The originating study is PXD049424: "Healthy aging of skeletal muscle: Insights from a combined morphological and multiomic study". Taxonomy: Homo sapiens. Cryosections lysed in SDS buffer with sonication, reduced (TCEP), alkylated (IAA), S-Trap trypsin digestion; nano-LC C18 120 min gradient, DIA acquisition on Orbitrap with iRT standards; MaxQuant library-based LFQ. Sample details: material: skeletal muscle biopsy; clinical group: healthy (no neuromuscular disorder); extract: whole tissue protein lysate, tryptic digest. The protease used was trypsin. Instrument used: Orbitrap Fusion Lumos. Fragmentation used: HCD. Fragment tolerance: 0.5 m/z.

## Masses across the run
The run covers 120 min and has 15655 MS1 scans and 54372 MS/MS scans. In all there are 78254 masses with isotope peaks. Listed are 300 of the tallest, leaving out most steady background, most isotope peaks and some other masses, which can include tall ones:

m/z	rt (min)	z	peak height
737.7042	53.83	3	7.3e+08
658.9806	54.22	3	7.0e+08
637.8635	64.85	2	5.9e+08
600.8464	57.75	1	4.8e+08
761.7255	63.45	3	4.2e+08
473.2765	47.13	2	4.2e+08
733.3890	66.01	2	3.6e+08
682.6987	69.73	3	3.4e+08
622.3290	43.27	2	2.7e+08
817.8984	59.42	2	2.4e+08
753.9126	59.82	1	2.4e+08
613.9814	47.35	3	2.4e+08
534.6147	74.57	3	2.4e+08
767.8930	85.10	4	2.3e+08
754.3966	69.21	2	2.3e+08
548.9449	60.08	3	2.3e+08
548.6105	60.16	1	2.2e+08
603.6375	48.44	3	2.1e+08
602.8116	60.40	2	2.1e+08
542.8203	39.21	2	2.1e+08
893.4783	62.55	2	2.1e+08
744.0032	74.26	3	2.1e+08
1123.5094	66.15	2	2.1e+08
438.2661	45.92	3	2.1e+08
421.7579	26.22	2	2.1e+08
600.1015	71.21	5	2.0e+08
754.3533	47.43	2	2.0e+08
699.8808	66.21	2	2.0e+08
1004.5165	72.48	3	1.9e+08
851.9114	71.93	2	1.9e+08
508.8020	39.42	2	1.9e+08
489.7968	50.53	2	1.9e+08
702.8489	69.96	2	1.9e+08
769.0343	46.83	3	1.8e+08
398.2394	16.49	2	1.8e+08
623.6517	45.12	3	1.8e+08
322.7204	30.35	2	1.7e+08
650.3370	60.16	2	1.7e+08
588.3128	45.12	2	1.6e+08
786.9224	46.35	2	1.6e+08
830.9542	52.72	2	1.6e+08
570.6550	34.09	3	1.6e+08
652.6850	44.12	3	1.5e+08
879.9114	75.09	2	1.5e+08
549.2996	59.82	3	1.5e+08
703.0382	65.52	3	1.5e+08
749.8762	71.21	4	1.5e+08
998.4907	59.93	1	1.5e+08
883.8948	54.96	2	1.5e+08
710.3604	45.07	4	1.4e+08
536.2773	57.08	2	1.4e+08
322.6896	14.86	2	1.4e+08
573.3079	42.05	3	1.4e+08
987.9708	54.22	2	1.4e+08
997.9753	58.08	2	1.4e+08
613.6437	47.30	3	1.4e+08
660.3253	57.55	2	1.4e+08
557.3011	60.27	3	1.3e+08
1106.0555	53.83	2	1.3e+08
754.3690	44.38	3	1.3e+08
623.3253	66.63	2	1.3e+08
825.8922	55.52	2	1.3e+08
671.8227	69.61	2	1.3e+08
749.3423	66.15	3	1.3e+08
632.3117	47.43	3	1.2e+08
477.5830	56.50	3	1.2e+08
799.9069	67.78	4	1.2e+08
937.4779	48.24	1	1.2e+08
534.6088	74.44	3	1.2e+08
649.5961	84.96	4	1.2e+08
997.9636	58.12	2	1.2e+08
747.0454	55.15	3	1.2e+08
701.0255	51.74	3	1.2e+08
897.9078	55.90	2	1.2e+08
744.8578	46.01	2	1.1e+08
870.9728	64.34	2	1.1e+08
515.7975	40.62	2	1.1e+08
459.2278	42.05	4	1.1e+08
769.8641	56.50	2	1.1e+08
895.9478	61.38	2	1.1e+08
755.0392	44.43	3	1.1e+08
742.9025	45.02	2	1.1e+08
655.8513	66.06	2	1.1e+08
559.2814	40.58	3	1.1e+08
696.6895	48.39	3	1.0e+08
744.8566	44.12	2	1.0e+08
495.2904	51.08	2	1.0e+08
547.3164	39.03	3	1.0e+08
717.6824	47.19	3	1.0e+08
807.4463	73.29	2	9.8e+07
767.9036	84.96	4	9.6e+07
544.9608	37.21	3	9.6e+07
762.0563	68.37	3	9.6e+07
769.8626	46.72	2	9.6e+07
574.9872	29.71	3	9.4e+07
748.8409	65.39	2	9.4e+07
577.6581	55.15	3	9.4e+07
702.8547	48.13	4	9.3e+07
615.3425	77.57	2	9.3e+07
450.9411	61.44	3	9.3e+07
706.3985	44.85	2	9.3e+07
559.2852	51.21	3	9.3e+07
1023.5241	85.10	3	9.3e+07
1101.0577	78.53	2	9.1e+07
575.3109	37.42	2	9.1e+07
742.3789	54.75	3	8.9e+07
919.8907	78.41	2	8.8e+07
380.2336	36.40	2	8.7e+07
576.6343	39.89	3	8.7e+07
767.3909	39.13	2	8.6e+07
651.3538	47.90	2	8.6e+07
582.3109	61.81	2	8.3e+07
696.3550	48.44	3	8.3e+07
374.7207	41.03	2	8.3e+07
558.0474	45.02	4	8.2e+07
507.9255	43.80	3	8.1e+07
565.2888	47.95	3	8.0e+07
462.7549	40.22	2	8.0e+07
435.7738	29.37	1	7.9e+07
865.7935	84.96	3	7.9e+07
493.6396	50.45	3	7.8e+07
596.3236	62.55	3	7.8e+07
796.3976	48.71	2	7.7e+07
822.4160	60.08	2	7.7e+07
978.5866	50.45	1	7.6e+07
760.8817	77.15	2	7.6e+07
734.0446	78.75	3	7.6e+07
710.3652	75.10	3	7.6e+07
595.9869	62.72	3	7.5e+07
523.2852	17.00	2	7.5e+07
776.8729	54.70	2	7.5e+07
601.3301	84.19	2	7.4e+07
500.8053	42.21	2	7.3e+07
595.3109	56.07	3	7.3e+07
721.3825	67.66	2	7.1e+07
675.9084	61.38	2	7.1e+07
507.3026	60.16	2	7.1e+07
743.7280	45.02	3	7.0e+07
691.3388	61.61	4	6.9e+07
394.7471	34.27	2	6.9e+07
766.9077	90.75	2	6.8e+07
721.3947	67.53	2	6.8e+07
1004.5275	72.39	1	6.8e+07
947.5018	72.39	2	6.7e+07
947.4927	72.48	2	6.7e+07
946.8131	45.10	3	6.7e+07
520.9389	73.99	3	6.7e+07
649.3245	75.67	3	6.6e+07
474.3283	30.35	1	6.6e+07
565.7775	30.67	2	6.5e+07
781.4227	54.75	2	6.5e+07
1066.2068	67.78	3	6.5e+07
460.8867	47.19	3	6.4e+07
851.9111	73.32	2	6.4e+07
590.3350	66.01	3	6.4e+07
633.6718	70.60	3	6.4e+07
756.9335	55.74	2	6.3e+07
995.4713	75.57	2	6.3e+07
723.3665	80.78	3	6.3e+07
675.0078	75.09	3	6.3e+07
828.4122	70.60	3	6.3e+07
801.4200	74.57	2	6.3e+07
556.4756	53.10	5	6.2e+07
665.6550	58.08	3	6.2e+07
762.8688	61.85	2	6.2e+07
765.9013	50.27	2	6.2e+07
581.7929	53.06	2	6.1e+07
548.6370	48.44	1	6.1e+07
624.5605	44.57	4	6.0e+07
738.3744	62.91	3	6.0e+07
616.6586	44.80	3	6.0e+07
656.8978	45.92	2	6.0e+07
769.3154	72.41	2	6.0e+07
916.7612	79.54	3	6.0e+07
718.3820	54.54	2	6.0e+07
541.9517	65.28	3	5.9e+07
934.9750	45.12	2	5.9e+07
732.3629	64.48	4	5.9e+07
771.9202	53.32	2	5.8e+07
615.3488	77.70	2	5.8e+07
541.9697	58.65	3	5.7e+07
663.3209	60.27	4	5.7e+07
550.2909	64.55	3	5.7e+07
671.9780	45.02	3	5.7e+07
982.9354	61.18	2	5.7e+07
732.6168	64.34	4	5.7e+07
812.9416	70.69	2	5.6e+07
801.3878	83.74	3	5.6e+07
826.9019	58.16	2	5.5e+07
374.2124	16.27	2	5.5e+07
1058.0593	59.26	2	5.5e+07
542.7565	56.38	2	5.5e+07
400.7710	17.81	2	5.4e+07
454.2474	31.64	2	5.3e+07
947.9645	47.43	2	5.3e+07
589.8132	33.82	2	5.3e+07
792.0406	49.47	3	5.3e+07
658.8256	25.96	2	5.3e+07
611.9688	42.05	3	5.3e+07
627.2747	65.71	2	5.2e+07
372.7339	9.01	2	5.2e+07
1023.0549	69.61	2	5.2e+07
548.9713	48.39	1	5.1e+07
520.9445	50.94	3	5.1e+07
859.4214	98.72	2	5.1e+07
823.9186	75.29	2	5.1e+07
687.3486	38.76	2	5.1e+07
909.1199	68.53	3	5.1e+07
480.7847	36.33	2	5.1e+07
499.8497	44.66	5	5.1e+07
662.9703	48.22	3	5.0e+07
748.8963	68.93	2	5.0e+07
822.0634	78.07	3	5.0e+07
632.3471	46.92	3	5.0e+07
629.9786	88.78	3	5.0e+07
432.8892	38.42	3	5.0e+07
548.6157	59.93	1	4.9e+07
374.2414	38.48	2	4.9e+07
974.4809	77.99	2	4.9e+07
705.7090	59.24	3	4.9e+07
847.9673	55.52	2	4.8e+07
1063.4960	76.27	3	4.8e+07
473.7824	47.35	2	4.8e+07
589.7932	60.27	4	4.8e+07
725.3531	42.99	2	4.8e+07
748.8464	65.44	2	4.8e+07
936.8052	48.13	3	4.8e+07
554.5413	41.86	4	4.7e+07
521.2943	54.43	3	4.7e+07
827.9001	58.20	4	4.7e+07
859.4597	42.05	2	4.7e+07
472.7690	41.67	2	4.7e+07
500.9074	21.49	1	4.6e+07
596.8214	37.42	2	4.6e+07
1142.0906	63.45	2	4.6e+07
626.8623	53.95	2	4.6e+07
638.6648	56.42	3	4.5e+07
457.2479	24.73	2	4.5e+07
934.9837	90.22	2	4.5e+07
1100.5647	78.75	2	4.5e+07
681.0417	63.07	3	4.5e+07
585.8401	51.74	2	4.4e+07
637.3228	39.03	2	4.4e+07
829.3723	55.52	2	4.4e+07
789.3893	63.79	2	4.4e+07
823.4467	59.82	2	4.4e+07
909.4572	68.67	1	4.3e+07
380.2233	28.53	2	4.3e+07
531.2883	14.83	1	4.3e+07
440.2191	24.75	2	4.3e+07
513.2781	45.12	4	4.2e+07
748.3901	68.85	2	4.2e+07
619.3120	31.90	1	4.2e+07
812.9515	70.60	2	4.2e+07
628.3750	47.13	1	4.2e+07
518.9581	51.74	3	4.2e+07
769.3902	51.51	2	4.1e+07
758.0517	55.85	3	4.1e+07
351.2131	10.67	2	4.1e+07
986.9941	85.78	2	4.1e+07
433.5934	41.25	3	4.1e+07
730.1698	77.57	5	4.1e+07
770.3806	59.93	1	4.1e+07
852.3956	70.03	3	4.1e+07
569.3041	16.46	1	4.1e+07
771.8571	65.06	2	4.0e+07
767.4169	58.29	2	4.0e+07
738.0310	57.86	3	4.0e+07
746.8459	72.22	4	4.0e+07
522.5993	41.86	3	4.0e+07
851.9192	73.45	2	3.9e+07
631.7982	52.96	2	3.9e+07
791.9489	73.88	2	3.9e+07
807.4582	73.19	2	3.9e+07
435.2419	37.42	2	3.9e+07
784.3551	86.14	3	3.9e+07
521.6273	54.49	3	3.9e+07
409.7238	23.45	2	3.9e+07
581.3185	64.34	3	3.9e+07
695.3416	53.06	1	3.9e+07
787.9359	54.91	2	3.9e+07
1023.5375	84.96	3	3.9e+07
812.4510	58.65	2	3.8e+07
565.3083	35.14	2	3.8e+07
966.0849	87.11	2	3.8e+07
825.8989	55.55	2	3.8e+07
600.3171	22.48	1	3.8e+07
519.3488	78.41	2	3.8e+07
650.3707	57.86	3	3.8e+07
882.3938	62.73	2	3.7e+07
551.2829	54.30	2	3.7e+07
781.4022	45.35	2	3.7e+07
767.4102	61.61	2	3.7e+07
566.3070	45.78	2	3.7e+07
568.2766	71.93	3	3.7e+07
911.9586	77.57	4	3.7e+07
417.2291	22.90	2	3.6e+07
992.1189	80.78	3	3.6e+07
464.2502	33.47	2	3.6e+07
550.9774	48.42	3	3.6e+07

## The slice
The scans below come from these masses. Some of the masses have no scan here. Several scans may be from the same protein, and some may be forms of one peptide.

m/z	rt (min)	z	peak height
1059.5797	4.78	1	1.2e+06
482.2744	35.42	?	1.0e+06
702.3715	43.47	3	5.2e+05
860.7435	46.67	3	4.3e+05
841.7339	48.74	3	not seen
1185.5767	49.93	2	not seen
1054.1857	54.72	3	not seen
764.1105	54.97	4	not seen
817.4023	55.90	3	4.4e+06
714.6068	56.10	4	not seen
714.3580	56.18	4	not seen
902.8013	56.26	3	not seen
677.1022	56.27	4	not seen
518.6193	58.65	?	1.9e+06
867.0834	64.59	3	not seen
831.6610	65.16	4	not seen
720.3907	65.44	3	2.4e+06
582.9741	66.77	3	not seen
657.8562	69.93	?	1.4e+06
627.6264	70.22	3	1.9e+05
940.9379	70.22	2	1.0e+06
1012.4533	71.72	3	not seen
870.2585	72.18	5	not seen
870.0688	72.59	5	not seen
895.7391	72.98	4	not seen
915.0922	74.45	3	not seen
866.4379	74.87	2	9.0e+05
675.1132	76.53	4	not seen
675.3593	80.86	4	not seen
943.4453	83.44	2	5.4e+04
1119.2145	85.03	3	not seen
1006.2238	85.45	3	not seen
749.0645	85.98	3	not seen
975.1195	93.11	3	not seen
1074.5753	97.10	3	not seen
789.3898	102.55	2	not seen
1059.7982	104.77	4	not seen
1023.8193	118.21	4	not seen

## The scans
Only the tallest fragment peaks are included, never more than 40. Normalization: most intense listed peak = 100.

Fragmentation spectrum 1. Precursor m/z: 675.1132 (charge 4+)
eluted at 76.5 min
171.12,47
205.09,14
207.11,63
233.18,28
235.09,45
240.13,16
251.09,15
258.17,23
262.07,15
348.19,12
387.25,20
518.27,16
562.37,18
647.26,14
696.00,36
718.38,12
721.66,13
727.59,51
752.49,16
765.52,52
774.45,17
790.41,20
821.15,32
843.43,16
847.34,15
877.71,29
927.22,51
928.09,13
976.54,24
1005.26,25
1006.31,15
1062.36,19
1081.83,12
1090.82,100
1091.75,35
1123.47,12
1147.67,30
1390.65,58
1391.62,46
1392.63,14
Interpreted peaks:
m/z 1090.82: y20^2 or b21^2
m/z 1390.65: y12
m/z 765.52: y21^3
m/z 927.22: y16^2
m/z 727.59: y20^3
m/z 171.12: b2
m/z 1391.62: y12 M+1
m/z 696.00: y12^2
m/z 821.15: y14^2
m/z 877.71: y15^2
m/z 1005.26: y18^2
m/z 976.54: y8 or y17^2
m/z 258.17: b3
m/z 387.25: b4-H2O
m/z 1062.36: y19^2
m/z 562.37: y9^2
m/z 752.49: y13^2
m/z 240.13: b3-H2O
m/z 843.43: y23^3
m/z 518.27: y4 or b5
m/z 847.34: y7
m/z 647.26: y5
m/z 1123.47: y9
m/z 718.38: y6
m/z 1081.83: b21-H2O^2 or y20-H2O^2
Top hit: AVSFIGNGVVIHLPGLFEEAEKNEK
Assignment confidence: high
From: Adenylosuccinate synthetase isozyme 1 (ADSS1, Q8N142)

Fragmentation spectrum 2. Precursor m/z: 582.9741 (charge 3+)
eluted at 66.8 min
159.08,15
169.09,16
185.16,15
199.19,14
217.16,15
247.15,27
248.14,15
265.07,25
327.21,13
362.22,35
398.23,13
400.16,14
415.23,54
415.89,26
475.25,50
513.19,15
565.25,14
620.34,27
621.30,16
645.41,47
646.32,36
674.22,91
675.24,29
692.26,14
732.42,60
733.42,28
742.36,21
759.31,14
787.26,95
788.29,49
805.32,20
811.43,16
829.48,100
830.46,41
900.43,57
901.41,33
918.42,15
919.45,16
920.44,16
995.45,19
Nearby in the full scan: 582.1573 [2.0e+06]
Interpreted peaks:
m/z 829.48: y8
m/z 674.22: b5-H2O
m/z 732.42: y7
m/z 900.43: b7-H2O
m/z 415.23: y8^2
m/z 475.25: y4
m/z 645.41: y6
m/z 830.46: y8 M+1
m/z 362.22: y3
m/z 901.41: b7-H2O M+1
m/z 675.24: b5-H2O M+1
m/z 733.42: y7 M+1
m/z 265.07: a2
m/z 805.32: b6
m/z 811.43: y8-H2O
m/z 248.14: y2
m/z 918.42: b7
m/z 692.26: b5
m/z 398.23: y11^3
Top hit: EYDFHLLPSGIINTK
Assignment confidence: high
From: Adenylosuccinate synthetase isozyme 1 (ADSS1, Q8N142)

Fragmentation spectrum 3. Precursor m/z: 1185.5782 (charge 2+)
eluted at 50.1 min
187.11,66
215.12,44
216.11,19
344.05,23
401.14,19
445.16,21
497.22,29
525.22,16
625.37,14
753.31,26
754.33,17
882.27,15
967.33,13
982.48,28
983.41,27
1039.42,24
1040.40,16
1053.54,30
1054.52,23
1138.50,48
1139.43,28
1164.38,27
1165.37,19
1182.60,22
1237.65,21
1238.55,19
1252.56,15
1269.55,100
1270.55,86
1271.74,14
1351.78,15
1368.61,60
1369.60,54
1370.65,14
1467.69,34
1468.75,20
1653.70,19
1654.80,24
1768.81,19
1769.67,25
Interpreted peaks:
m/z 1269.55: y11
m/z 1270.55: y11 M+1
m/z 187.11: a2
m/z 1368.61: y12
m/z 1369.60: y12 M+1
m/z 215.12: b2
m/z 1467.69: y13
m/z 1053.54: y9
m/z 497.22: y4
m/z 982.48: y8
m/z 753.31: y6
m/z 1769.67: y16 M+1
m/z 1654.80: y15 M+1
m/z 1054.52: y9 M+1
m/z 344.05: b3
m/z 1182.60: y10
m/z 445.16: b4
m/z 1468.75: y13 M+1
m/z 1653.70: y15
m/z 1768.81: y16
m/z 1252.56: y11-NH3
m/z 625.37: y5
Top hit: TIETR(+0.98)DGEVVSEATQQQHEVL
Assignment confidence: high
From: Desmin (DES, P17661)

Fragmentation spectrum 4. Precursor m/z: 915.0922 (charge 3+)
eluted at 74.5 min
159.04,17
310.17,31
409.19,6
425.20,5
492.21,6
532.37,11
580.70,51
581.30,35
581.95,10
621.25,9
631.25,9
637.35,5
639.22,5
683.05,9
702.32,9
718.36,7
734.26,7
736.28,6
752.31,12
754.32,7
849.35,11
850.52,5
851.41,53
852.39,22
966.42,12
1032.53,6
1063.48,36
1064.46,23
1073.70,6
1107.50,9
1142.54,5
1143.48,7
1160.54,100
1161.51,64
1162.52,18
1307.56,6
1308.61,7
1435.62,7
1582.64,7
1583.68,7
Interpreted peaks:
m/z 1160.54: y11
m/z 1161.51: y11 M+1
m/z 851.41: y8
m/z 580.70: y11^2
m/z 1063.48: y10
m/z 310.17: y2
m/z 1064.46: y10 M+1
m/z 852.39: y8 M+1
m/z 159.04: imm. W
m/z 966.42: y9
m/z 752.31: y7
m/z 532.37: y10^2
m/z 1107.50: b9
m/z 621.25: b5
m/z 702.32: y19-H2O^3 or y19-NH3^3
m/z 683.05: b11^2
m/z 1143.48: y11-NH3
m/z 1435.62: b12
m/z 1583.68: b13 M+1
m/z 1582.64: b13
m/z 718.36: b12^2
m/z 1307.56: y12
m/z 492.21: b4
m/z 425.20: y3
m/z 1142.54: y11-H2O
Top hit: FSQEEIKNMWAAFPPDVGGNVDYK at M+1
Assignment confidence: low
Next best: FSQEEIKNMWAAFPPDVGGN(+0.98)VDYK - very low; FSQEEIKN(+0.98)MWAAFPPDVGGNVDYK - very low
From: Myosin regulatory light chain 11 (MYL11, Q96A32), if the peptide is right

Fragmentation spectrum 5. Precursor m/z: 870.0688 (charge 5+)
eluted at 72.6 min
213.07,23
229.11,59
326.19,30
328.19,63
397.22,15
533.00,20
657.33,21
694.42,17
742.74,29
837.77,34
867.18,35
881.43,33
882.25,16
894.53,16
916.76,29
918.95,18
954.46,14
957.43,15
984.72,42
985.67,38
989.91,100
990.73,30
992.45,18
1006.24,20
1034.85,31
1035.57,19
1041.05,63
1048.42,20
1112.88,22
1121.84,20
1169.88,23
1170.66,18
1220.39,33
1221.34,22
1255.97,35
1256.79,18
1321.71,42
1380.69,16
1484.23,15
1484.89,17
Interpreted peaks:
m/z 989.91: y27^3
m/z 328.19: b3
m/z 229.11: b2
m/z 984.72: b9
m/z 1255.97: y23^2
m/z 837.77: y23^3
m/z 1220.39: y22^2
m/z 881.43: y24^3
m/z 1034.85: y18^2
m/z 916.76: y16^2
m/z 1169.88: y21^2
m/z 1112.88: y20^2
m/z 533.00: y9^2
m/z 918.95: b17^2 or y25^3
m/z 1380.69: b13
m/z 1484.23: y27^2
m/z 957.43: y26^3
m/z 954.46: b18^2
Top hit: NNVVSVNKEPVAEPDIMATNGVVHVITNVLQPPANRPQER
Assignment confidence: fairly high
From: Transforming growth factor-beta-induced protein ig-h3 (TGFBI, Q15582)

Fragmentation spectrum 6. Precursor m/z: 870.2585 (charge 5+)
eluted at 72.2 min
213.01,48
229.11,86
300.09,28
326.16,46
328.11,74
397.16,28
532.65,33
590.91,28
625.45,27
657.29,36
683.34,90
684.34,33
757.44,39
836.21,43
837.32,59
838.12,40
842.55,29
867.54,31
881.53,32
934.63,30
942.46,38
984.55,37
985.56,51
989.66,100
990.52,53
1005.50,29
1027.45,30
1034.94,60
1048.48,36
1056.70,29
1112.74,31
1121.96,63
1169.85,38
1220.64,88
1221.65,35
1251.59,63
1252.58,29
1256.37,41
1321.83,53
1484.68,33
Interpreted peaks:
m/z 1220.64: y22^2
m/z 229.11: b2
m/z 328.11: b3
m/z 1251.59: b12
m/z 1321.83: y24^2
m/z 985.56: y17^2
m/z 1256.37: y23^2
m/z 984.55: b9
m/z 1484.68: y27^2
m/z 881.53: y24^3
m/z 867.54: y15^2
m/z 1252.58: b12 M+1
m/z 1056.70: y29^3
m/z 1005.50: b19^2
m/z 590.91: b11^2
m/z 300.09: a3
Top hit: NNVVSVNKEPVAEPDIMATNGVVHVITN(+0.98)VLQPPANRPQER
Assignment confidence: very low
Next best: NNVVSVNKEPVAEPDIMATNGVVHVITNVLQ(+0.98)PPANRPQER - very low; NNVVSVNKEPVAEPDIMATNGVVHVITNVLQPPAN(+0.98)RPQER - very low; NNVVSVNKEPVAEPDIMATN(+0.98)GVVHVITNVLQPPANRPQER - very low
From: Transforming growth factor-beta-induced protein ig-h3 (TGFBI, Q15582), if the peptide is right

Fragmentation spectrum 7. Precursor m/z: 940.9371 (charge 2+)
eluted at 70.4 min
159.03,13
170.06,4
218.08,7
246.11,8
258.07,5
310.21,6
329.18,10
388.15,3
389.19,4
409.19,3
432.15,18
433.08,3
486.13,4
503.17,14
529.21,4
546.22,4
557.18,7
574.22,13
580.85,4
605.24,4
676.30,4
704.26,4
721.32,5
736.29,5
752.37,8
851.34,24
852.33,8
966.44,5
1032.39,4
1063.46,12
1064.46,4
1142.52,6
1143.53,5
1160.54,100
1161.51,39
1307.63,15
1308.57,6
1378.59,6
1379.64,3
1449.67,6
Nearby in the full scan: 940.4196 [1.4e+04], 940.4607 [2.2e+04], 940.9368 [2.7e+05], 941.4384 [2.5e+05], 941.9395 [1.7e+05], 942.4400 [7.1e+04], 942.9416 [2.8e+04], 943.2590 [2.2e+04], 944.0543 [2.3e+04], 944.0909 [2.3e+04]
Interpreted peaks:
m/z 1160.54: y11
m/z 1161.51: y11 M+1
m/z 851.34: y8
m/z 432.15: b3
m/z 1307.63: y12
m/z 503.17: b4
m/z 159.03: imm. W
m/z 574.22: b5
m/z 1063.46: y10
m/z 752.37: y7
m/z 246.11: b2
m/z 852.33: y8 M+1
m/z 218.08: a2
m/z 557.18: b5-NH3
m/z 1378.59: y13
m/z 310.21: y2
m/z 1142.52: y11-H2O
m/z 1308.57: y12 M+1
m/z 1449.67: y14
m/z 721.32: b6
m/z 966.44: y9
m/z 546.22: a5
m/z 486.13: b4-NH3
m/z 1064.46: y10 M+1
m/z 704.26: b6-NH3
m/z 580.85: y11^2
m/z 1379.64: y13 M+1
m/z 433.08: b3 M+1
Top hit: NMWAAFPPDVGGNVDYK
Assignment confidence: high
From: Myosin regulatory light chain 11 (MYL11, Q96A32)

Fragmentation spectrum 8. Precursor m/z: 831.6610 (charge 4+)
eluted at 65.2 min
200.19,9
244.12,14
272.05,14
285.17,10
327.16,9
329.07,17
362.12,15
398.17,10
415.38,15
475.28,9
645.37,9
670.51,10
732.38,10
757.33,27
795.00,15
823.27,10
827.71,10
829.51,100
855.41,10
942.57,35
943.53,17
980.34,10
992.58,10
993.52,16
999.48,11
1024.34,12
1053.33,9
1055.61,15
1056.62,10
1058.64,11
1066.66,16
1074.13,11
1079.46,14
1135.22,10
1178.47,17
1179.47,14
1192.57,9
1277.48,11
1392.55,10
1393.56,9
Compared with scan 2, the neutral mass is about 1576.71 Da heavier. Recurring here: that scan's y3, y4, y6, y7, y8 and y8^2.
Interpreted peaks:
m/z 829.51: y8
m/z 942.57: y9
m/z 757.33: b21^3
m/z 1178.47: b12
m/z 329.07: b3
m/z 943.53: y9 M+1
m/z 1066.66: b20^2
m/z 795.00: b22^3
m/z 362.12: y3
m/z 1055.61: y10
m/z 415.38: y8^2
m/z 1179.47: b12 M+1
m/z 272.05: b2
m/z 1079.46: b11
m/z 244.12: a2
m/z 1024.34: y18^2
m/z 999.48: y28^3
m/z 1277.48: b13
m/z 1135.22: b21^2
m/z 1056.62: y10 M+1
m/z 670.51: y12^2
m/z 732.38: y7
m/z 1392.55: b14
m/z 980.34: b10
m/z 1393.56: b14 M+1
m/z 645.37: y6
m/z 475.28: y4
m/z 1192.57: y11
Top hit: C(+57.02)Q(-17.03)GGNNAGHTVVVDGKEYDFHLLPSGIINTK
Assignment confidence: low
Next best: C(+57.02)QGGN(-17.03)NAGHTVVVDGKEYDFHLLPSGIINTK - very low; C(+57.02)QGGNN(-17.03)AGHTVVVDGKEYDFHLLPSGIINTK - very low
From: Adenylosuccinate synthetase isozyme 1 (ADSS1, Q8N142), if the peptide is right

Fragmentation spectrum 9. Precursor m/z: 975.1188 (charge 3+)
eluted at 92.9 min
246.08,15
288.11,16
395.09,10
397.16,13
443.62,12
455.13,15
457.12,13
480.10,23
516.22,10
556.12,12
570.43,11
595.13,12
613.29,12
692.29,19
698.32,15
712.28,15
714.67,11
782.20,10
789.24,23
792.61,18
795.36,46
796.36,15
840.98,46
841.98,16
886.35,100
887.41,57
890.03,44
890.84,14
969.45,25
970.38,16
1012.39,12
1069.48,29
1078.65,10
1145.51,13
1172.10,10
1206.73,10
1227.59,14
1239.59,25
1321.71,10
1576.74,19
Interpreted peaks:
m/z 886.35: y8
m/z 887.41: y8 M+1
m/z 840.98: y16-H3PO4^2 or y15^2
m/z 890.03: y16^2
m/z 969.45: y9-H3PO4
m/z 480.10: y4
m/z 789.24: y7
m/z 692.29: y6
m/z 792.61: y15-H3PO4^2 or y14^2
m/z 246.08: b2
m/z 698.32: b7-NH3
m/z 1145.51: b11
m/z 595.13: y5
m/z 443.62: y8^2
m/z 570.43: y11-H3PO4^2
m/z 395.09: y7^2
Top hit: NMTSPIADFPAPPPYSAVT(+79.97)PPPDAFSR
Assignment confidence: low
Next best: NMTSPIADFPAPPPY(+79.97)SAVTPPPDAFSR - very low
From: Synaptopodin-2 (SYNPO2, Q9UMS6)

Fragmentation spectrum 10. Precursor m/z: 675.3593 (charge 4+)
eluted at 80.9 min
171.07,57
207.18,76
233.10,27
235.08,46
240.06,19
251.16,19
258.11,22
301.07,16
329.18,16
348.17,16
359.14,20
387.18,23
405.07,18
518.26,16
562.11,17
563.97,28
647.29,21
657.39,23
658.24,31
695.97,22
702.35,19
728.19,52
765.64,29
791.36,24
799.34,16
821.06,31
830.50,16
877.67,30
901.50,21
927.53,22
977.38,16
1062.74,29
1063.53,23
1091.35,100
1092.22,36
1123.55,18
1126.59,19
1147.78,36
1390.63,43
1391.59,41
Compared with scan 1, the neutral mass is about 0.98 Da heavier. Shared peaks include scan 1's y9, y9^2, y12, y12^2, y14^2, y15^2, y19^2 and y21^3.
Interpreted peaks:
m/z 1091.35: y20^2 or b21^2
m/z 171.07: b2
m/z 1390.63: y12
m/z 1391.59: y12 M+1
m/z 1147.78: y21^2
m/z 821.06: y14^2
m/z 877.67: y15^2
m/z 1062.74: y19^2
m/z 765.64: y21^3
m/z 387.18: b4-H2O
m/z 258.11: b3
m/z 695.97: y12^2
m/z 647.29: y5
m/z 240.06: b3-H2O
m/z 405.07: b4
m/z 1123.55: y9
m/z 562.11: y9^2
m/z 518.26: y4 or b5
m/z 830.50: y7-NH3
Top hit: AVSFIGN(+0.98)GVVIHLPGLFEEAEKNEK
Assignment confidence: medium
From: Adenylosuccinate synthetase isozyme 1 (ADSS1, Q8N142), if the peptide is right

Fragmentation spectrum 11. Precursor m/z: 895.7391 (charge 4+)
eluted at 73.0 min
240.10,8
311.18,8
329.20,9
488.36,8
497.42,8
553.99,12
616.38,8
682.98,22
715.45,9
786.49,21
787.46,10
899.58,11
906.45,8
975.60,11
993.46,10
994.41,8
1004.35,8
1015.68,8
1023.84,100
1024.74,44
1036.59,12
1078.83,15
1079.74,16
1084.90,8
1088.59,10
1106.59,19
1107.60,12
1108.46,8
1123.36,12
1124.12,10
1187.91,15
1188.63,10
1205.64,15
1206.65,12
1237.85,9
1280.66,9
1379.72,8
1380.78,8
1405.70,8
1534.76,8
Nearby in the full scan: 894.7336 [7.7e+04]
Interpreted peaks:
m/z 1023.84: y18^2
m/z 682.98: y18^3
m/z 786.49: y7
m/z 1106.59: b12
m/z 1187.91: y21^2
m/z 1205.64: b13
m/z 553.99: b12^2
m/z 1107.60: b12 M+1
m/z 1123.36: y20^2
m/z 1206.65: b13 M+1
m/z 1036.59: y9
m/z 899.58: y8
m/z 1088.59: b12-H2O
m/z 1188.63: b13-NH3
m/z 993.46: b11
m/z 787.46: y7 M+1
m/z 329.20: b4
m/z 1280.66: y11
m/z 715.45: y6
m/z 497.42: b11^2
m/z 1405.70: b15
m/z 1380.78: y12 M+1
m/z 906.45: b10
m/z 488.36: y4
m/z 1379.72: y12
m/z 311.18: b4-H2O
m/z 616.38: y5
m/z 994.41: b11 M+1
m/z 240.10: b3-H2O
Top hit: GSLAAVAHAQSLVEAQPNVDKLVEDHLAVQSLIR at M+1
Assignment confidence: medium
From: 2-oxoglutarate dehydrogenase complex component E1 (OGDH, Q02218), if the peptide is right

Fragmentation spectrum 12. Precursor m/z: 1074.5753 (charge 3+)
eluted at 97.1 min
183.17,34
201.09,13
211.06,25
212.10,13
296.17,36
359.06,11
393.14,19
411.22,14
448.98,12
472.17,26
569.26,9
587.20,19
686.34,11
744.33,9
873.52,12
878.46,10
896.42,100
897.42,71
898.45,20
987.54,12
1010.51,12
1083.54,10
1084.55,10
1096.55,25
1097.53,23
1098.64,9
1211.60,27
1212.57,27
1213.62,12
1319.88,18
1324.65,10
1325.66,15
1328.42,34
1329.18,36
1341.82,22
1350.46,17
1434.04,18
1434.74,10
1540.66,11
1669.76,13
Interpreted peaks:
m/z 896.42: y8
m/z 897.42: y8 M+1
m/z 296.17: b3-H2O
m/z 183.17: b2-H2O
m/z 1211.60: y11
m/z 472.17: y4
m/z 1096.55: y10
m/z 393.14: b4-H2O
m/z 587.20: y5
m/z 411.22: b4
m/z 1669.76: y15
m/z 201.09: b2
m/z 448.98: y8^2
m/z 686.34: y6
m/z 1540.66: y14
m/z 1083.54: y19^2
m/z 1324.65: y12
m/z 878.46: y8-H2O
m/z 569.26: y5-H2O
Top hit: ISLPLPNFSSLNLRETN(+0.98)LDSLPLVDTHSK
Assignment confidence: low
Next best: ISLPLPNFSSLNLR(+0.98)ETNLDSLPLVDTHSK - very low; ISLPLPNFSSLN(+0.98)LRETNLDSLPLVDTHSK - very low; ISLPLPN(+0.98)FSSLNLRETNLDSLPLVDTHSK - very low
From: Vimentin (VIM, P08670), if the peptide is right

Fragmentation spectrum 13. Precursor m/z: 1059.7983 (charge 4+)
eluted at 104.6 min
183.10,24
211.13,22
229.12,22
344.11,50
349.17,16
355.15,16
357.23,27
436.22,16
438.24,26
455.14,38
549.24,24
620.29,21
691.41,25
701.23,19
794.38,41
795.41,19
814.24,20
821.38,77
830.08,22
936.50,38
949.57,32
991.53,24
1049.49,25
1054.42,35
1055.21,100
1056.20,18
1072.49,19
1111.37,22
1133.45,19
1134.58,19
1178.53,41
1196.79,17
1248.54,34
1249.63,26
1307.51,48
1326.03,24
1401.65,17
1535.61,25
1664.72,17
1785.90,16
Interpreted peaks:
m/z 1055.21: p-H2O^4
m/z 794.38: b8
m/z 1054.42: y17^2
m/z 1248.54: b12
m/z 949.57: y15^2
m/z 438.24: y3
m/z 1249.63: b12 M+1
m/z 691.41: b7
m/z 1326.03: y23^2
m/z 549.24: b5
m/z 1111.37: y18^2
m/z 620.29: b6
m/z 795.41: b8 M+1
m/z 1133.45: b11
m/z 436.22: b4
Top hit: GHLQIAACPNQDPLQGTTGLIPLLGIDVWEHAYYLQYK
Assignment confidence: fairly high
From: Superoxide dismutase [Mn], mitochondrial (SOD2, P04179)

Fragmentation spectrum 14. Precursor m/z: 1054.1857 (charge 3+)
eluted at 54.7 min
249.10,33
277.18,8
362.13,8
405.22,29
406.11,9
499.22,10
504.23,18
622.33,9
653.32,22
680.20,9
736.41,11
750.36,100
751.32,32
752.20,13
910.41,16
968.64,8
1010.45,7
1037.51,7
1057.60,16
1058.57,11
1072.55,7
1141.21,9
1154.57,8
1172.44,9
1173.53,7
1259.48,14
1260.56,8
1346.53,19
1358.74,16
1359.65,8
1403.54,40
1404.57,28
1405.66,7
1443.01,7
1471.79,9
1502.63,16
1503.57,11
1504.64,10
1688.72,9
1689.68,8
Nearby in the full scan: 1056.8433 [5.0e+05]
Interpreted peaks:
m/z 750.36: y7
m/z 1403.54: y13
m/z 249.10: a2
m/z 751.32: y7 M+1
m/z 405.22: b3
m/z 1404.57: y13 M+1
m/z 653.32: y6
m/z 1346.53: y12
m/z 504.23: b4
m/z 1358.74: b11
m/z 910.41: y8
m/z 1057.60: y9
m/z 1502.63: y14
m/z 1259.48: y11
m/z 1058.57: y9 M+1
m/z 736.41: b12^2
m/z 1503.57: y14 M+1
m/z 499.22: y4
m/z 406.11: b3 M+1
m/z 1688.72: y16
m/z 1471.79: b12
m/z 680.20: b11^2
m/z 1172.44: y10
m/z 1141.21: y21^2
m/z 1260.56: y11 M+1
m/z 1359.65: b11 M+1
m/z 277.18: b2
m/z 1689.68: y16 M+1
m/z 1154.57: y10-H2O
m/z 362.13: y3
m/z 1173.53: y10 M+1
m/z 1072.55: y20^2
Top hit: YIQVVYLHNNNISVVGSSDFC(+57.02)PPGHNTK at M+1
Assignment confidence: fairly high
From: Decorin (DCN, P07585)

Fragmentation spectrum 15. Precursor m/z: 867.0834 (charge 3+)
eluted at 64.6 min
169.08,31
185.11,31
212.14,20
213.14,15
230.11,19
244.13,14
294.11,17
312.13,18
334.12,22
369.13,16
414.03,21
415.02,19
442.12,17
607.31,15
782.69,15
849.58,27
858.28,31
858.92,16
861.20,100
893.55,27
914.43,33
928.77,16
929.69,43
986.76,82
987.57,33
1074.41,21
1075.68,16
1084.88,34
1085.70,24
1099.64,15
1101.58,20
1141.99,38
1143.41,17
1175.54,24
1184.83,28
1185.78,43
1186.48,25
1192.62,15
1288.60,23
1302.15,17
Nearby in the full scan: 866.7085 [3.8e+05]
Interpreted peaks:
m/z 986.76: y16^2
m/z 1141.99: y20^2
m/z 1084.88: y18^2
m/z 1184.83: y21^2
m/z 893.55: y14^2
m/z 414.03: b5-NH3
m/z 212.14: b2-H2O
m/z 230.11: b2
m/z 294.11: y2
m/z 1075.68: y18-H2O^2
m/z 928.77: y15^2
Top hit: QTSGGPVDASSEYQQELERELFK at M+1
Assignment confidence: medium
Next best: QTSGGPVDASSEYQQ(+0.98)ELERELFK - very low
From: ATP synthase peripheral stalk subunit F6, mitochondrial (ATP5PF, P18859)

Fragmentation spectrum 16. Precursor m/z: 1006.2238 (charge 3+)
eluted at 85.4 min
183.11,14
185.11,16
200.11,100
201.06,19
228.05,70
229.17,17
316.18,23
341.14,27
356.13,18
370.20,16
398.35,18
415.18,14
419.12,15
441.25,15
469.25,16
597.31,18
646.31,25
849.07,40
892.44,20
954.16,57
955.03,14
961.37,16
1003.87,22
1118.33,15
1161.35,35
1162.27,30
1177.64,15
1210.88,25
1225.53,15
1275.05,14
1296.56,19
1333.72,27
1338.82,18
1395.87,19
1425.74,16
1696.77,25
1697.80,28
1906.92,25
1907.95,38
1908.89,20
Interpreted peaks: nothing assigned
Top hit: unknown

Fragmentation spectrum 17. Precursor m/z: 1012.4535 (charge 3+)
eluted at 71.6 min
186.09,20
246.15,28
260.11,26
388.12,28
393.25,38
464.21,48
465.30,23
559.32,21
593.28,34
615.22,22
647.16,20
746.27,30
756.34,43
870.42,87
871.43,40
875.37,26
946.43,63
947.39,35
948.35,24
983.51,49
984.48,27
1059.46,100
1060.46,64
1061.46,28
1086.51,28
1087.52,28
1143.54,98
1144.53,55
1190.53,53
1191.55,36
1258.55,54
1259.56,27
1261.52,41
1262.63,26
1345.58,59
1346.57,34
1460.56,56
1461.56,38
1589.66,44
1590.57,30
Interpreted peaks:
m/z 1345.58: b31^2
m/z 615.22: b14^2
Top hit: GAFLKRAAGGGDAGDDDDAGGC(+57.02)GDAGAGGAVNGR
Assignment confidence: low
From: B-cell lymphoma/leukemia 11B (BCL11B, Q9C0K0), if the peptide is right

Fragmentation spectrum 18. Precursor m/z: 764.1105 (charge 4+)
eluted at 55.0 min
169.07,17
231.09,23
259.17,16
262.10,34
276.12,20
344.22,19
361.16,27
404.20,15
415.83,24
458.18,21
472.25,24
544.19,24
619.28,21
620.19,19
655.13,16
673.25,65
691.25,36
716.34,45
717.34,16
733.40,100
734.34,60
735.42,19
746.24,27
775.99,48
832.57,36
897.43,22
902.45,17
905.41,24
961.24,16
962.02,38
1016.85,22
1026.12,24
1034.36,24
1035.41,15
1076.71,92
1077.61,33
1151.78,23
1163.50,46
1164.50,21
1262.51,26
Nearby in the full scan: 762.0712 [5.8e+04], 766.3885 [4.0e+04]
Interpreted peaks:
m/z 733.40: y6
m/z 1076.71: y18^2
m/z 775.99: y13^2
m/z 1163.50: y10
m/z 716.34: b6-H2O or y6-NH3
m/z 832.57: y14^2 or b14^2
m/z 262.10: y2
m/z 361.16: y3
m/z 1262.51: y11
m/z 905.41: y8
m/z 472.25: b4
m/z 1034.36: y9
m/z 1026.12: y17^2
m/z 1016.85: y17-H2O^2
m/z 458.18: y4-H2O
m/z 1164.50: y10 M+1
m/z 619.28: b5
m/z 276.12: b2
m/z 344.22: y3-NH3
m/z 902.45: b8
m/z 259.17: b2-NH3
m/z 961.24: y16^2
m/z 1035.41: y9 M+1
Top hit: KFPVFN(+0.98)PATEEELC(+57.02)QVEEGDKEDVDK
Assignment confidence: medium
Next best: KFPVFNPATEEELC(+57.02)QVEEGDKEDVDK at M+1 - very low
From: Aldehyde dehydrogenase 1A1 (ALDH1A1, P00352)

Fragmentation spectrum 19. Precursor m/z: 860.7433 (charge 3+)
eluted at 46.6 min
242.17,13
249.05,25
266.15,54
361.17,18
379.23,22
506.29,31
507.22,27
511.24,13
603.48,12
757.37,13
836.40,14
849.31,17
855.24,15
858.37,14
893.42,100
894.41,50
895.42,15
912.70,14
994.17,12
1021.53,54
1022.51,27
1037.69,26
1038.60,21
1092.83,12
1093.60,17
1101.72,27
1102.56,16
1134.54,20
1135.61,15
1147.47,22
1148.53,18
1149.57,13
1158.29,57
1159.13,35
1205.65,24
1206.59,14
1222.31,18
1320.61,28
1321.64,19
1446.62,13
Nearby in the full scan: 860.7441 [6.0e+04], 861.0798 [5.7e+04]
Interpreted peaks:
m/z 893.42: y8
m/z 1158.29: y20^2
m/z 266.15: b2
m/z 1021.53: y9
m/z 894.41: y8 M+1
m/z 506.29: y4
m/z 1320.61: y12
m/z 1022.51: y9 M+1
m/z 1101.72: y19^2
m/z 1037.69: y18^2
m/z 249.05: b2-NH3
m/z 1205.65: y11
m/z 379.23: b3
m/z 1147.47: b9
m/z 1134.54: y10
m/z 1321.64: y12 M+1
m/z 1222.31: y21^2
m/z 361.17: b3-H2O
m/z 1148.53: b9 M+1
m/z 1135.61: y10 M+1
m/z 912.70: y16^2
m/z 836.40: y7
m/z 858.37: b7
m/z 1206.59: y11 M+1
m/z 511.24: y9^2
m/z 757.37: b6
m/z 1446.62: b12
m/z 603.48: y11^2
m/z 994.17: y17^2
Top hit: HQIQSYTC(+57.02)EIDALKGTNDSLMR
Assignment confidence: high
From: Desmin (DES, P17661)

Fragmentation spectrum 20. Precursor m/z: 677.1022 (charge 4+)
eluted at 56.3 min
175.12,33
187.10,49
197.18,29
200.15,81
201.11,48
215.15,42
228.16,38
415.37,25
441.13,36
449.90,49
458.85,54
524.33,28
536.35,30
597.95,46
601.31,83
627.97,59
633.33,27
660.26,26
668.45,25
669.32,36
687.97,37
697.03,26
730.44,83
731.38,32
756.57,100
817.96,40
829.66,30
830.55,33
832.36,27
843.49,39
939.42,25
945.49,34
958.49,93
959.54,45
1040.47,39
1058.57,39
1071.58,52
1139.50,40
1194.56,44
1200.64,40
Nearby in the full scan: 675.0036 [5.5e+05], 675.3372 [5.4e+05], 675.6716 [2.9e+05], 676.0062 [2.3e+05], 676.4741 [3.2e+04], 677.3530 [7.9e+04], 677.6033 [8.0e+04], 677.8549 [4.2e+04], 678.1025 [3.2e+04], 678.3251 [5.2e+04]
Interpreted peaks:
m/z 756.57: y13^2
m/z 958.49: y8
m/z 601.31: y5
m/z 730.44: y6
m/z 200.15: a2
m/z 458.85: b8^2
m/z 1071.58: y9
m/z 597.95: b10^2
m/z 959.54: y8 M+1
m/z 1194.56: b10
m/z 1200.64: y10
m/z 817.96: b14^2
m/z 843.49: y7
m/z 228.16: b2
m/z 687.97: b12-H2O^2
m/z 669.32: y17^3
m/z 175.12: y1
m/z 731.38: y6 M+1
m/z 524.33: b9^2
m/z 697.03: b12^2
m/z 939.42: y16^2
m/z 415.37: b7^2
Top hit: NLAHQHQSMFPTLEIDIEGQLKR
Assignment confidence: high
From: Adenylosuccinate synthetase isozyme 1 (ADSS1, Q8N142)

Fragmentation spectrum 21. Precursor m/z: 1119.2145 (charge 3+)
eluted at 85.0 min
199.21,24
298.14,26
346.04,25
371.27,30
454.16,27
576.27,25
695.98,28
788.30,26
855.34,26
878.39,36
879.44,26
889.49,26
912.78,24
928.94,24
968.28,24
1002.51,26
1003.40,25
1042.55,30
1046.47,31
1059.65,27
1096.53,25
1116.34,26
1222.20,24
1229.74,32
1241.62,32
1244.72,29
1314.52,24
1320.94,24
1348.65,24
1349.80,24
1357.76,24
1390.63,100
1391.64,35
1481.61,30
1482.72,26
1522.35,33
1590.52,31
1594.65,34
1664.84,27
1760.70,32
Interpreted peaks:
m/z 1390.63: y11
m/z 878.39: a8
m/z 1391.64: y11 M+1
m/z 1594.65: b14
m/z 1760.70: y15
m/z 1590.52: b28^2
m/z 1481.61: b13
m/z 695.98: y11^2
m/z 454.16: b8^2
m/z 788.30: y6
m/z 1002.51: y8
m/z 889.49: y7
m/z 1482.72: b13 M+1
m/z 928.94: y16-NH3^2 or y16-H2O^2
m/z 1348.65: b24^2
Top hit: LAQDDLHIMDSLELPTGDPQYLTELAHYR at M+1
Assignment confidence: medium
From: Large ribosomal subunit protein uL4m (MRPL4, Q9BYD3), if the peptide is right

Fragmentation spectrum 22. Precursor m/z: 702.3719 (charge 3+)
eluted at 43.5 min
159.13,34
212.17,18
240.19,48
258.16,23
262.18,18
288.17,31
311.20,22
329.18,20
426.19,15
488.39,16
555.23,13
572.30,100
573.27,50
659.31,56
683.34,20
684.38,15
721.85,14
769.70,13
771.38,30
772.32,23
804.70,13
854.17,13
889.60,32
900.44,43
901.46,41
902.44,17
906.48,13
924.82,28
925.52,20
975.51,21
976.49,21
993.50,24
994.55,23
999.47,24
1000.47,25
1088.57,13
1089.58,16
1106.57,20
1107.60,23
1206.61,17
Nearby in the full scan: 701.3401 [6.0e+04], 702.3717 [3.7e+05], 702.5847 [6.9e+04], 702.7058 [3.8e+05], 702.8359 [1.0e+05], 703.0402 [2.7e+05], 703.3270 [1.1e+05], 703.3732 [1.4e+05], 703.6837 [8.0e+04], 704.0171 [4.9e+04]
Interpreted peaks:
m/z 572.30: y5
m/z 659.31: b14-H2O^2 or b14-NH3^2
m/z 573.27: y5 M+1
m/z 240.19: b3-H2O
m/z 900.44: y8
m/z 771.38: y7
m/z 924.82: y18^2
m/z 993.50: b11
m/z 999.47: y9
m/z 258.16: b3
m/z 311.20: b4-H2O
m/z 975.51: b11-H2O
m/z 683.34: y6-NH3 or y20^3
m/z 1106.57: b12
m/z 329.18: b4
m/z 262.18: y2
m/z 488.39: b11-H2O^2
m/z 1089.58: b12-NH3
m/z 555.23: y5-NH3
m/z 1088.57: b12-H2O
m/z 906.48: b10
Top hit: GSLAAVAHAQSLVEAQPNVDK
Assignment confidence: fairly high
From: 2-oxoglutarate dehydrogenase complex component E1 (OGDH, Q02218)

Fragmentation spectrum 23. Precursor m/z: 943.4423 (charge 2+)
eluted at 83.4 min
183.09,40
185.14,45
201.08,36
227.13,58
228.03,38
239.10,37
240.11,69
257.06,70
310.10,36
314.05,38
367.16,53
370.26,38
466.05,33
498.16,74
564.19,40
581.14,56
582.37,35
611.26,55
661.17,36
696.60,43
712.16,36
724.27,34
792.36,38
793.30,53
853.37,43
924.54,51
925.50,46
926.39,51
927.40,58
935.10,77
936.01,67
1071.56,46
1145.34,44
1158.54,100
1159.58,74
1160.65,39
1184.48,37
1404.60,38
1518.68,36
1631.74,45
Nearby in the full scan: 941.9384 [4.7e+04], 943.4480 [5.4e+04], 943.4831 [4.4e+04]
Interpreted peaks:
m/z 1158.54: y10
m/z 498.16: y4
m/z 1159.58: y10 M+1
m/z 240.11: b2
m/z 581.14: b5
m/z 611.26: y5
m/z 367.16: y3
m/z 924.54: y8
m/z 1071.56: y9
m/z 853.37: y7
m/z 564.19: b5-NH3
m/z 310.10: y2
m/z 724.27: y6
Top hit: (-17.03)-QQLNNM(+15.99)SFAEIIMGYK
Assignment confidence: high
From: Signal transducer and activator of transcription 3 (STAT3, P40763)

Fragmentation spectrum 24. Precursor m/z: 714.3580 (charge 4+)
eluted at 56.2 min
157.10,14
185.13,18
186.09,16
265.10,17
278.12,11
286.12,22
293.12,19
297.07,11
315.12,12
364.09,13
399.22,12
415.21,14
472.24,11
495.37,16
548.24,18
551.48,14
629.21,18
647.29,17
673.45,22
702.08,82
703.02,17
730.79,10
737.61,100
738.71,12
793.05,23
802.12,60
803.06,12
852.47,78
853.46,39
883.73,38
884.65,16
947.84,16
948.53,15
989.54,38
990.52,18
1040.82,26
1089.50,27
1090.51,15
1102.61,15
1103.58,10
Interpreted peaks:
m/z 737.61: y14^2
m/z 702.08: y13^2
m/z 852.47: y7
m/z 802.12: y15^2
m/z 853.46: y7 M+1
m/z 883.73: y16^2
m/z 989.54: y8
m/z 1089.50: b10
m/z 1040.82: y19^2
m/z 793.05: y15-H2O^2
m/z 286.12: b3
m/z 673.45: y12^2
m/z 990.52: y8 M+1
m/z 548.24: b5
m/z 629.21: b6-H2O
m/z 185.13: b2
m/z 647.29: b6
m/z 495.37: y8^2
m/z 947.84: y17^2
m/z 1102.61: y9
m/z 1090.51: b10 M+1
m/z 157.10: a2
m/z 415.21: y3
m/z 399.22: b4-H2O
m/z 278.12: y2
m/z 1103.58: y9 M+1
Top hit: LATMMVQGQEYEAGGSVIHPLNLHMK
Assignment confidence: high
From: Prenylcysteine oxidase 1 (PCYOX1, Q9UHG3)

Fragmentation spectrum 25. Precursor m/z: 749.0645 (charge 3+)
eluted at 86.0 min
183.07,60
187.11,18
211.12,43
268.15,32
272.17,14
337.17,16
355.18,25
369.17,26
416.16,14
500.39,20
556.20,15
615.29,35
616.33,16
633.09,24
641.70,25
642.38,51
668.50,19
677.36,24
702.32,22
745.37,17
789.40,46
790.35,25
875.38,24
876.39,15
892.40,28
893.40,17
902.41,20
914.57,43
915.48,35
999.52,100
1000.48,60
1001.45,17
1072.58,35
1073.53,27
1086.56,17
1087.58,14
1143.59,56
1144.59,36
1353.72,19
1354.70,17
Interpreted peaks:
m/z 999.52: y9
m/z 1000.48: y9 M+1
m/z 1143.59: y11
m/z 789.40: y7
m/z 1144.59: y11 M+1
m/z 615.29: y5
m/z 892.40: b9
m/z 790.35: y7 M+1
m/z 875.38: b9-NH3
m/z 677.36: y13^2
m/z 702.32: y6
m/z 500.39: y9^2
m/z 902.41: y8
m/z 668.50: y13-H2O^2
m/z 1353.72: y13
m/z 1086.56: y10
m/z 893.40: b9 M+1
m/z 745.37: b8
m/z 1354.70: y13 M+1
m/z 616.33: y5 M+1
m/z 876.39: b9-NH3 M+1
m/z 272.17: y2
m/z 1087.58: y10 M+1
Top hit: R(+0.98)TFGGAPGFPLGSPLSSPVFPR
Assignment confidence: very low
From: Desmin (DES, P17661), if the peptide is right

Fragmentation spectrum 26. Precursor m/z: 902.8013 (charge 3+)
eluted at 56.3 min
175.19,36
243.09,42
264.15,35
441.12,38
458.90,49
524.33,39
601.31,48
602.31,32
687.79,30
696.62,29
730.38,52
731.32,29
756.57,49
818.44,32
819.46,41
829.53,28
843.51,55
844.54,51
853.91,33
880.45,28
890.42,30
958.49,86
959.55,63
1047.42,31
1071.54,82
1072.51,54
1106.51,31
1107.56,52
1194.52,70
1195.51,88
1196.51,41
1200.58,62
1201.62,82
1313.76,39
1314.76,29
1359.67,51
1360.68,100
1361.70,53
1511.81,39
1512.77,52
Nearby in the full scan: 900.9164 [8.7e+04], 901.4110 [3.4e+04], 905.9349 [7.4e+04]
Interpreted peaks:
m/z 958.49: y8
m/z 1071.54: y9
m/z 1194.52: b10
m/z 959.55: y8 M+1
m/z 1200.58: y10
m/z 843.51: y7
m/z 1072.51: y9 M+1
m/z 730.38: y6
m/z 458.90: b8^2
m/z 756.57: y13^2
m/z 601.31: y5
m/z 1511.81: y13
m/z 1313.76: y11
m/z 524.33: b9^2
m/z 175.19: y1
m/z 1047.42: b9
m/z 687.79: b12-H2O^2
m/z 1314.76: y11 M+1
m/z 696.62: b12^2 or b18-H2O^3
m/z 731.32: y6 M+1
m/z 829.53: b7 or y14^2
Top hit: NLAHQHQSMFPTLEIDIEGQLKR at M+1
Assignment confidence: high
From: Adenylosuccinate synthetase isozyme 1 (ADSS1, Q8N142)

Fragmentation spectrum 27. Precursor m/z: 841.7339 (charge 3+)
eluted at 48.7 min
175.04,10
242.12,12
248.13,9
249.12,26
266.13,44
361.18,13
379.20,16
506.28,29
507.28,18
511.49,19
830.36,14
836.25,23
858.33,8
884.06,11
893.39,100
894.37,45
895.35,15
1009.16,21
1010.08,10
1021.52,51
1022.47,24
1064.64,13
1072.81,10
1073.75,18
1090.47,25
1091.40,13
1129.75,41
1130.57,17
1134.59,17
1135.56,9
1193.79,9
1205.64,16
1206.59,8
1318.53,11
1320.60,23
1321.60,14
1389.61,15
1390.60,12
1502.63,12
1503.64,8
Compared with scan 19, this peptide measures about 57.03 Da lighter. Shared peaks include scan 19's b7, y4, y8, y9, y9^2, y10, y11 and y12. Shifted by that mass, divided by the ion's charge: scan 19's b9 to 1090.47, b12 to 1389.61, y16^2 to 884.06, y18^2 to 1009.16, y19^2 to 1072.81.
Interpreted peaks:
m/z 893.39: y8
m/z 1021.52: y9
m/z 894.37: y8 M+1
m/z 266.13: b2
m/z 1129.75: y20^2
m/z 506.28: y4
m/z 249.12: b2-NH3
m/z 1090.47: b9
m/z 1022.47: y9 M+1
m/z 1320.60: y12
m/z 1009.16: y18^2
m/z 511.49: y9^2
m/z 1134.59: y10
m/z 379.20: b3
m/z 1205.64: y11
m/z 1389.61: b12
m/z 1321.60: y12 M+1
m/z 1091.40: b9 M+1
m/z 361.18: b3-H2O
m/z 1390.60: b12 M+1
m/z 1502.63: b13
m/z 1318.53: b11
m/z 884.06: y16^2
m/z 175.04: y1
m/z 1072.81: y19^2
m/z 248.13: b2-H2O
m/z 1193.79: y21^2
m/z 1135.56: y10 M+1
m/z 1206.59: y11 M+1
m/z 858.33: b7
m/z 1503.64: b13 M+1
Top hit: HQIQSYTCEIDALKGTNDSLMR
Assignment confidence: high
From: Desmin (DES, P17661)

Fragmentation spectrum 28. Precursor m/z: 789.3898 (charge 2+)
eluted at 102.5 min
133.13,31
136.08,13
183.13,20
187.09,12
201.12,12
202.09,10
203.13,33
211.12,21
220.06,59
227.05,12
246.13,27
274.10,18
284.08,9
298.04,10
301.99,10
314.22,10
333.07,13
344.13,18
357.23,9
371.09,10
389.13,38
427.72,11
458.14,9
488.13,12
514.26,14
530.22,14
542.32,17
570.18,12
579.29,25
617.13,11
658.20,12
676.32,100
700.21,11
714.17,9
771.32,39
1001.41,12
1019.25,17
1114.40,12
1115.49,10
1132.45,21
Interpreted peaks:
m/z 220.06: y2
m/z 771.32: b7-H2O
m/z 389.13: b3
m/z 203.13: y2-NH3
m/z 133.13: y1
m/z 246.13: a2
m/z 1132.45: b10
m/z 274.10: b2
m/z 542.32: y5-NH3
m/z 333.07: y3
m/z 1114.40: b10-H2O
m/z 1001.41: b9-H2O
m/z 488.13: b4
m/z 700.21: b6-H2O
m/z 617.13: b5
m/z 371.09: b3-H2O
m/z 1115.49: b10-H2O M+1
Top hit: SWDVETATELLLSN
Assignment confidence: high
From: Ubiquitin-conjugating enzyme E2 K (UBE2K, P61086)

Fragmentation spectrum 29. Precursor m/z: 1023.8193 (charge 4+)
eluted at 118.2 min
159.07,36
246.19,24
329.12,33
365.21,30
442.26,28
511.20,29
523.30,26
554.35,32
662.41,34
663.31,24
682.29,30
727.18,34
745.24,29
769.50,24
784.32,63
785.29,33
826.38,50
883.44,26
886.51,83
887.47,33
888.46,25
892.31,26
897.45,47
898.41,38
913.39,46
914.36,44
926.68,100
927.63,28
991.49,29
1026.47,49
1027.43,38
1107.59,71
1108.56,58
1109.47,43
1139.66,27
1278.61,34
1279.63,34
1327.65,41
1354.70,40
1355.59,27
Interpreted peaks: nothing assigned
Top hit: no reliable match

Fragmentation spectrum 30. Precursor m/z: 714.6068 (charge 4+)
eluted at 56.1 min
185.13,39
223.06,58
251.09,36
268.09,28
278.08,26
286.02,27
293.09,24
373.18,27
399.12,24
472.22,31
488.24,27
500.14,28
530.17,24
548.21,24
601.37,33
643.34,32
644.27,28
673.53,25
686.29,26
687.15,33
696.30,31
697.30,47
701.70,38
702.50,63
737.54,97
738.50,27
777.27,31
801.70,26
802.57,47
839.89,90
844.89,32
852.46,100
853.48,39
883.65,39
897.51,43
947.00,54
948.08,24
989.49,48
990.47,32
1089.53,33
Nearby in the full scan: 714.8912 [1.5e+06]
Interpreted peaks:
m/z 852.46: y7
m/z 737.54: y14^2
m/z 989.49: y8
m/z 853.48: y7 M+1
m/z 883.65: y16^2
m/z 185.13: b2
m/z 701.70: y13^2
m/z 1089.53: b10
m/z 601.37: y10^2
m/z 990.47: y8 M+1
m/z 268.09: b3-H2O
m/z 286.02: b3
m/z 278.08: y2
m/z 801.70: y15^2
m/z 673.53: y12^2
m/z 530.17: b5-H2O
m/z 399.12: b4-H2O
m/z 548.21: b5
Top hit: LATMMVQGQEYEAGGSVIHPLNLHMK at M+1
Assignment confidence: fairly high
From: Prenylcysteine oxidase 1 (PCYOX1, Q9UHG3)

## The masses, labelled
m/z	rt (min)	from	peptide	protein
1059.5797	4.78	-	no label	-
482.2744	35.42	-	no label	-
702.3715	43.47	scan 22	GSLAAVAHAQSLVEAQPNVDK	OGDH
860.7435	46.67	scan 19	HQIQSYTC(+57.02)EIDALKGTNDSLMR	DES
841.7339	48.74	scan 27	HQIQSYTCEIDALKGTNDSLMR	DES
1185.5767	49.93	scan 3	TIETR(+0.98)DGEVVSEATQQQHEVL	DES
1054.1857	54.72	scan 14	YIQVVYLHNNNISVVGSSDFC(+57.02)PPGHNTK at M+1	DCN
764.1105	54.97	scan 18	KFPVFN(+0.98)PATEEELC(+57.02)QVEEGDKEDVDK (uncertain)	ALDH1A1
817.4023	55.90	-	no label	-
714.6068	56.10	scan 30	LATMMVQGQEYEAGGSVIHPLNLHMK at M+1	PCYOX1
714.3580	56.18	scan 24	LATMMVQGQEYEAGGSVIHPLNLHMK	PCYOX1
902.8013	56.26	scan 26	NLAHQHQSMFPTLEIDIEGQLKR at M+1	ADSS1
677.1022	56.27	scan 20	NLAHQHQSMFPTLEIDIEGQLKR	ADSS1
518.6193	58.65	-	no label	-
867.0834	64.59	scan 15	QTSGGPVDASSEYQQELERELFK at M+1 (uncertain)	ATP5PF
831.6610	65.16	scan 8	C(+57.02)Q(-17.03)GGNNAGHTVVVDGKEYDFHLLPSGIINTK (uncertain)	ADSS1, if the peptide is right
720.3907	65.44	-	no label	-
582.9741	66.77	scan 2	EYDFHLLPSGIINTK	ADSS1
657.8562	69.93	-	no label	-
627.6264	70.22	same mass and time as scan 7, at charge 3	NMWAAFPPDVGGNVDYK	MYL11
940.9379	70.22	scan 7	NMWAAFPPDVGGNVDYK	MYL11
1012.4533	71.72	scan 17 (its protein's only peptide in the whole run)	GAFLKRAAGGGDAGDDDDAGGC(+57.02)GDAGAGGAVNGR (uncertain)	BCL11B, if the peptide is right (rests on one peptide)
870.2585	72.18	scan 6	NNVVSVNKEPVAEPDIMATNGVVHVITN(+0.98)VLQPPANRPQER (only a guess)	TGFBI, if the peptide is right
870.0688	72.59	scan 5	NNVVSVNKEPVAEPDIMATNGVVHVITNVLQPPANRPQER	TGFBI
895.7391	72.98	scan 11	GSLAAVAHAQSLVEAQPNVDKLVEDHLAVQSLIR at M+1 (uncertain)	OGDH, if the peptide is right
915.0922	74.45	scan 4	FSQEEIKNMWAAFPPDVGGNVDYK at M+1 (only a guess)	MYL11, if the peptide is right
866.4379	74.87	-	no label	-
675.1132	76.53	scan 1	AVSFIGNGVVIHLPGLFEEAEKNEK	ADSS1
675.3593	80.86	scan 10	AVSFIGN(+0.98)GVVIHLPGLFEEAEKNEK (uncertain)	ADSS1, if the peptide is right
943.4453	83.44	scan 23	(-17.03)-QQLNNM(+15.99)SFAEIIMGYK	STAT3
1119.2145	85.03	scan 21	LAQDDLHIMDSLELPTGDPQYLTELAHYR at M+1 (uncertain)	MRPL4, if the peptide is right
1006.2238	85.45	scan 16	no label	-
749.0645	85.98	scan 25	R(+0.98)TFGGAPGFPLGSPLSSPVFPR (only a guess)	DES, if the peptide is right
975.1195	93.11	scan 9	NMTSPIADFPAPPPYSAVT(+79.97)PPPDAFSR (site uncertain)	SYNPO2
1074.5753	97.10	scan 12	ISLPLPNFSSLNLRETN(+0.98)LDSLPLVDTHSK (only a guess)	VIM, if the peptide is right
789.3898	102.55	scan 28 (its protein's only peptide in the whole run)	SWDVETATELLLSN	UBE2K (rests on one peptide)
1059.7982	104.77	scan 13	GHLQIAACPNQDPLQGTTGLIPLLGIDVWEHAYYLQYK	SOD2
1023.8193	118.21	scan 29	no label	-

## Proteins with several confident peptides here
- Scans 1, 2, 20 and 26: 3 peptides of Adenylosuccinate synthetase isozyme 1 (ADSS1, Q8N142). These scans cover residues 79-118 and 198-220 of its 457 residues. Scans 8 and 10 may belong here too.
- Scans 3, 19 and 27: 2 peptides of Desmin (DES, P17661). These scans cover residues 326-347 and 450-470 of its 470 residues. Scan 25 may belong here too.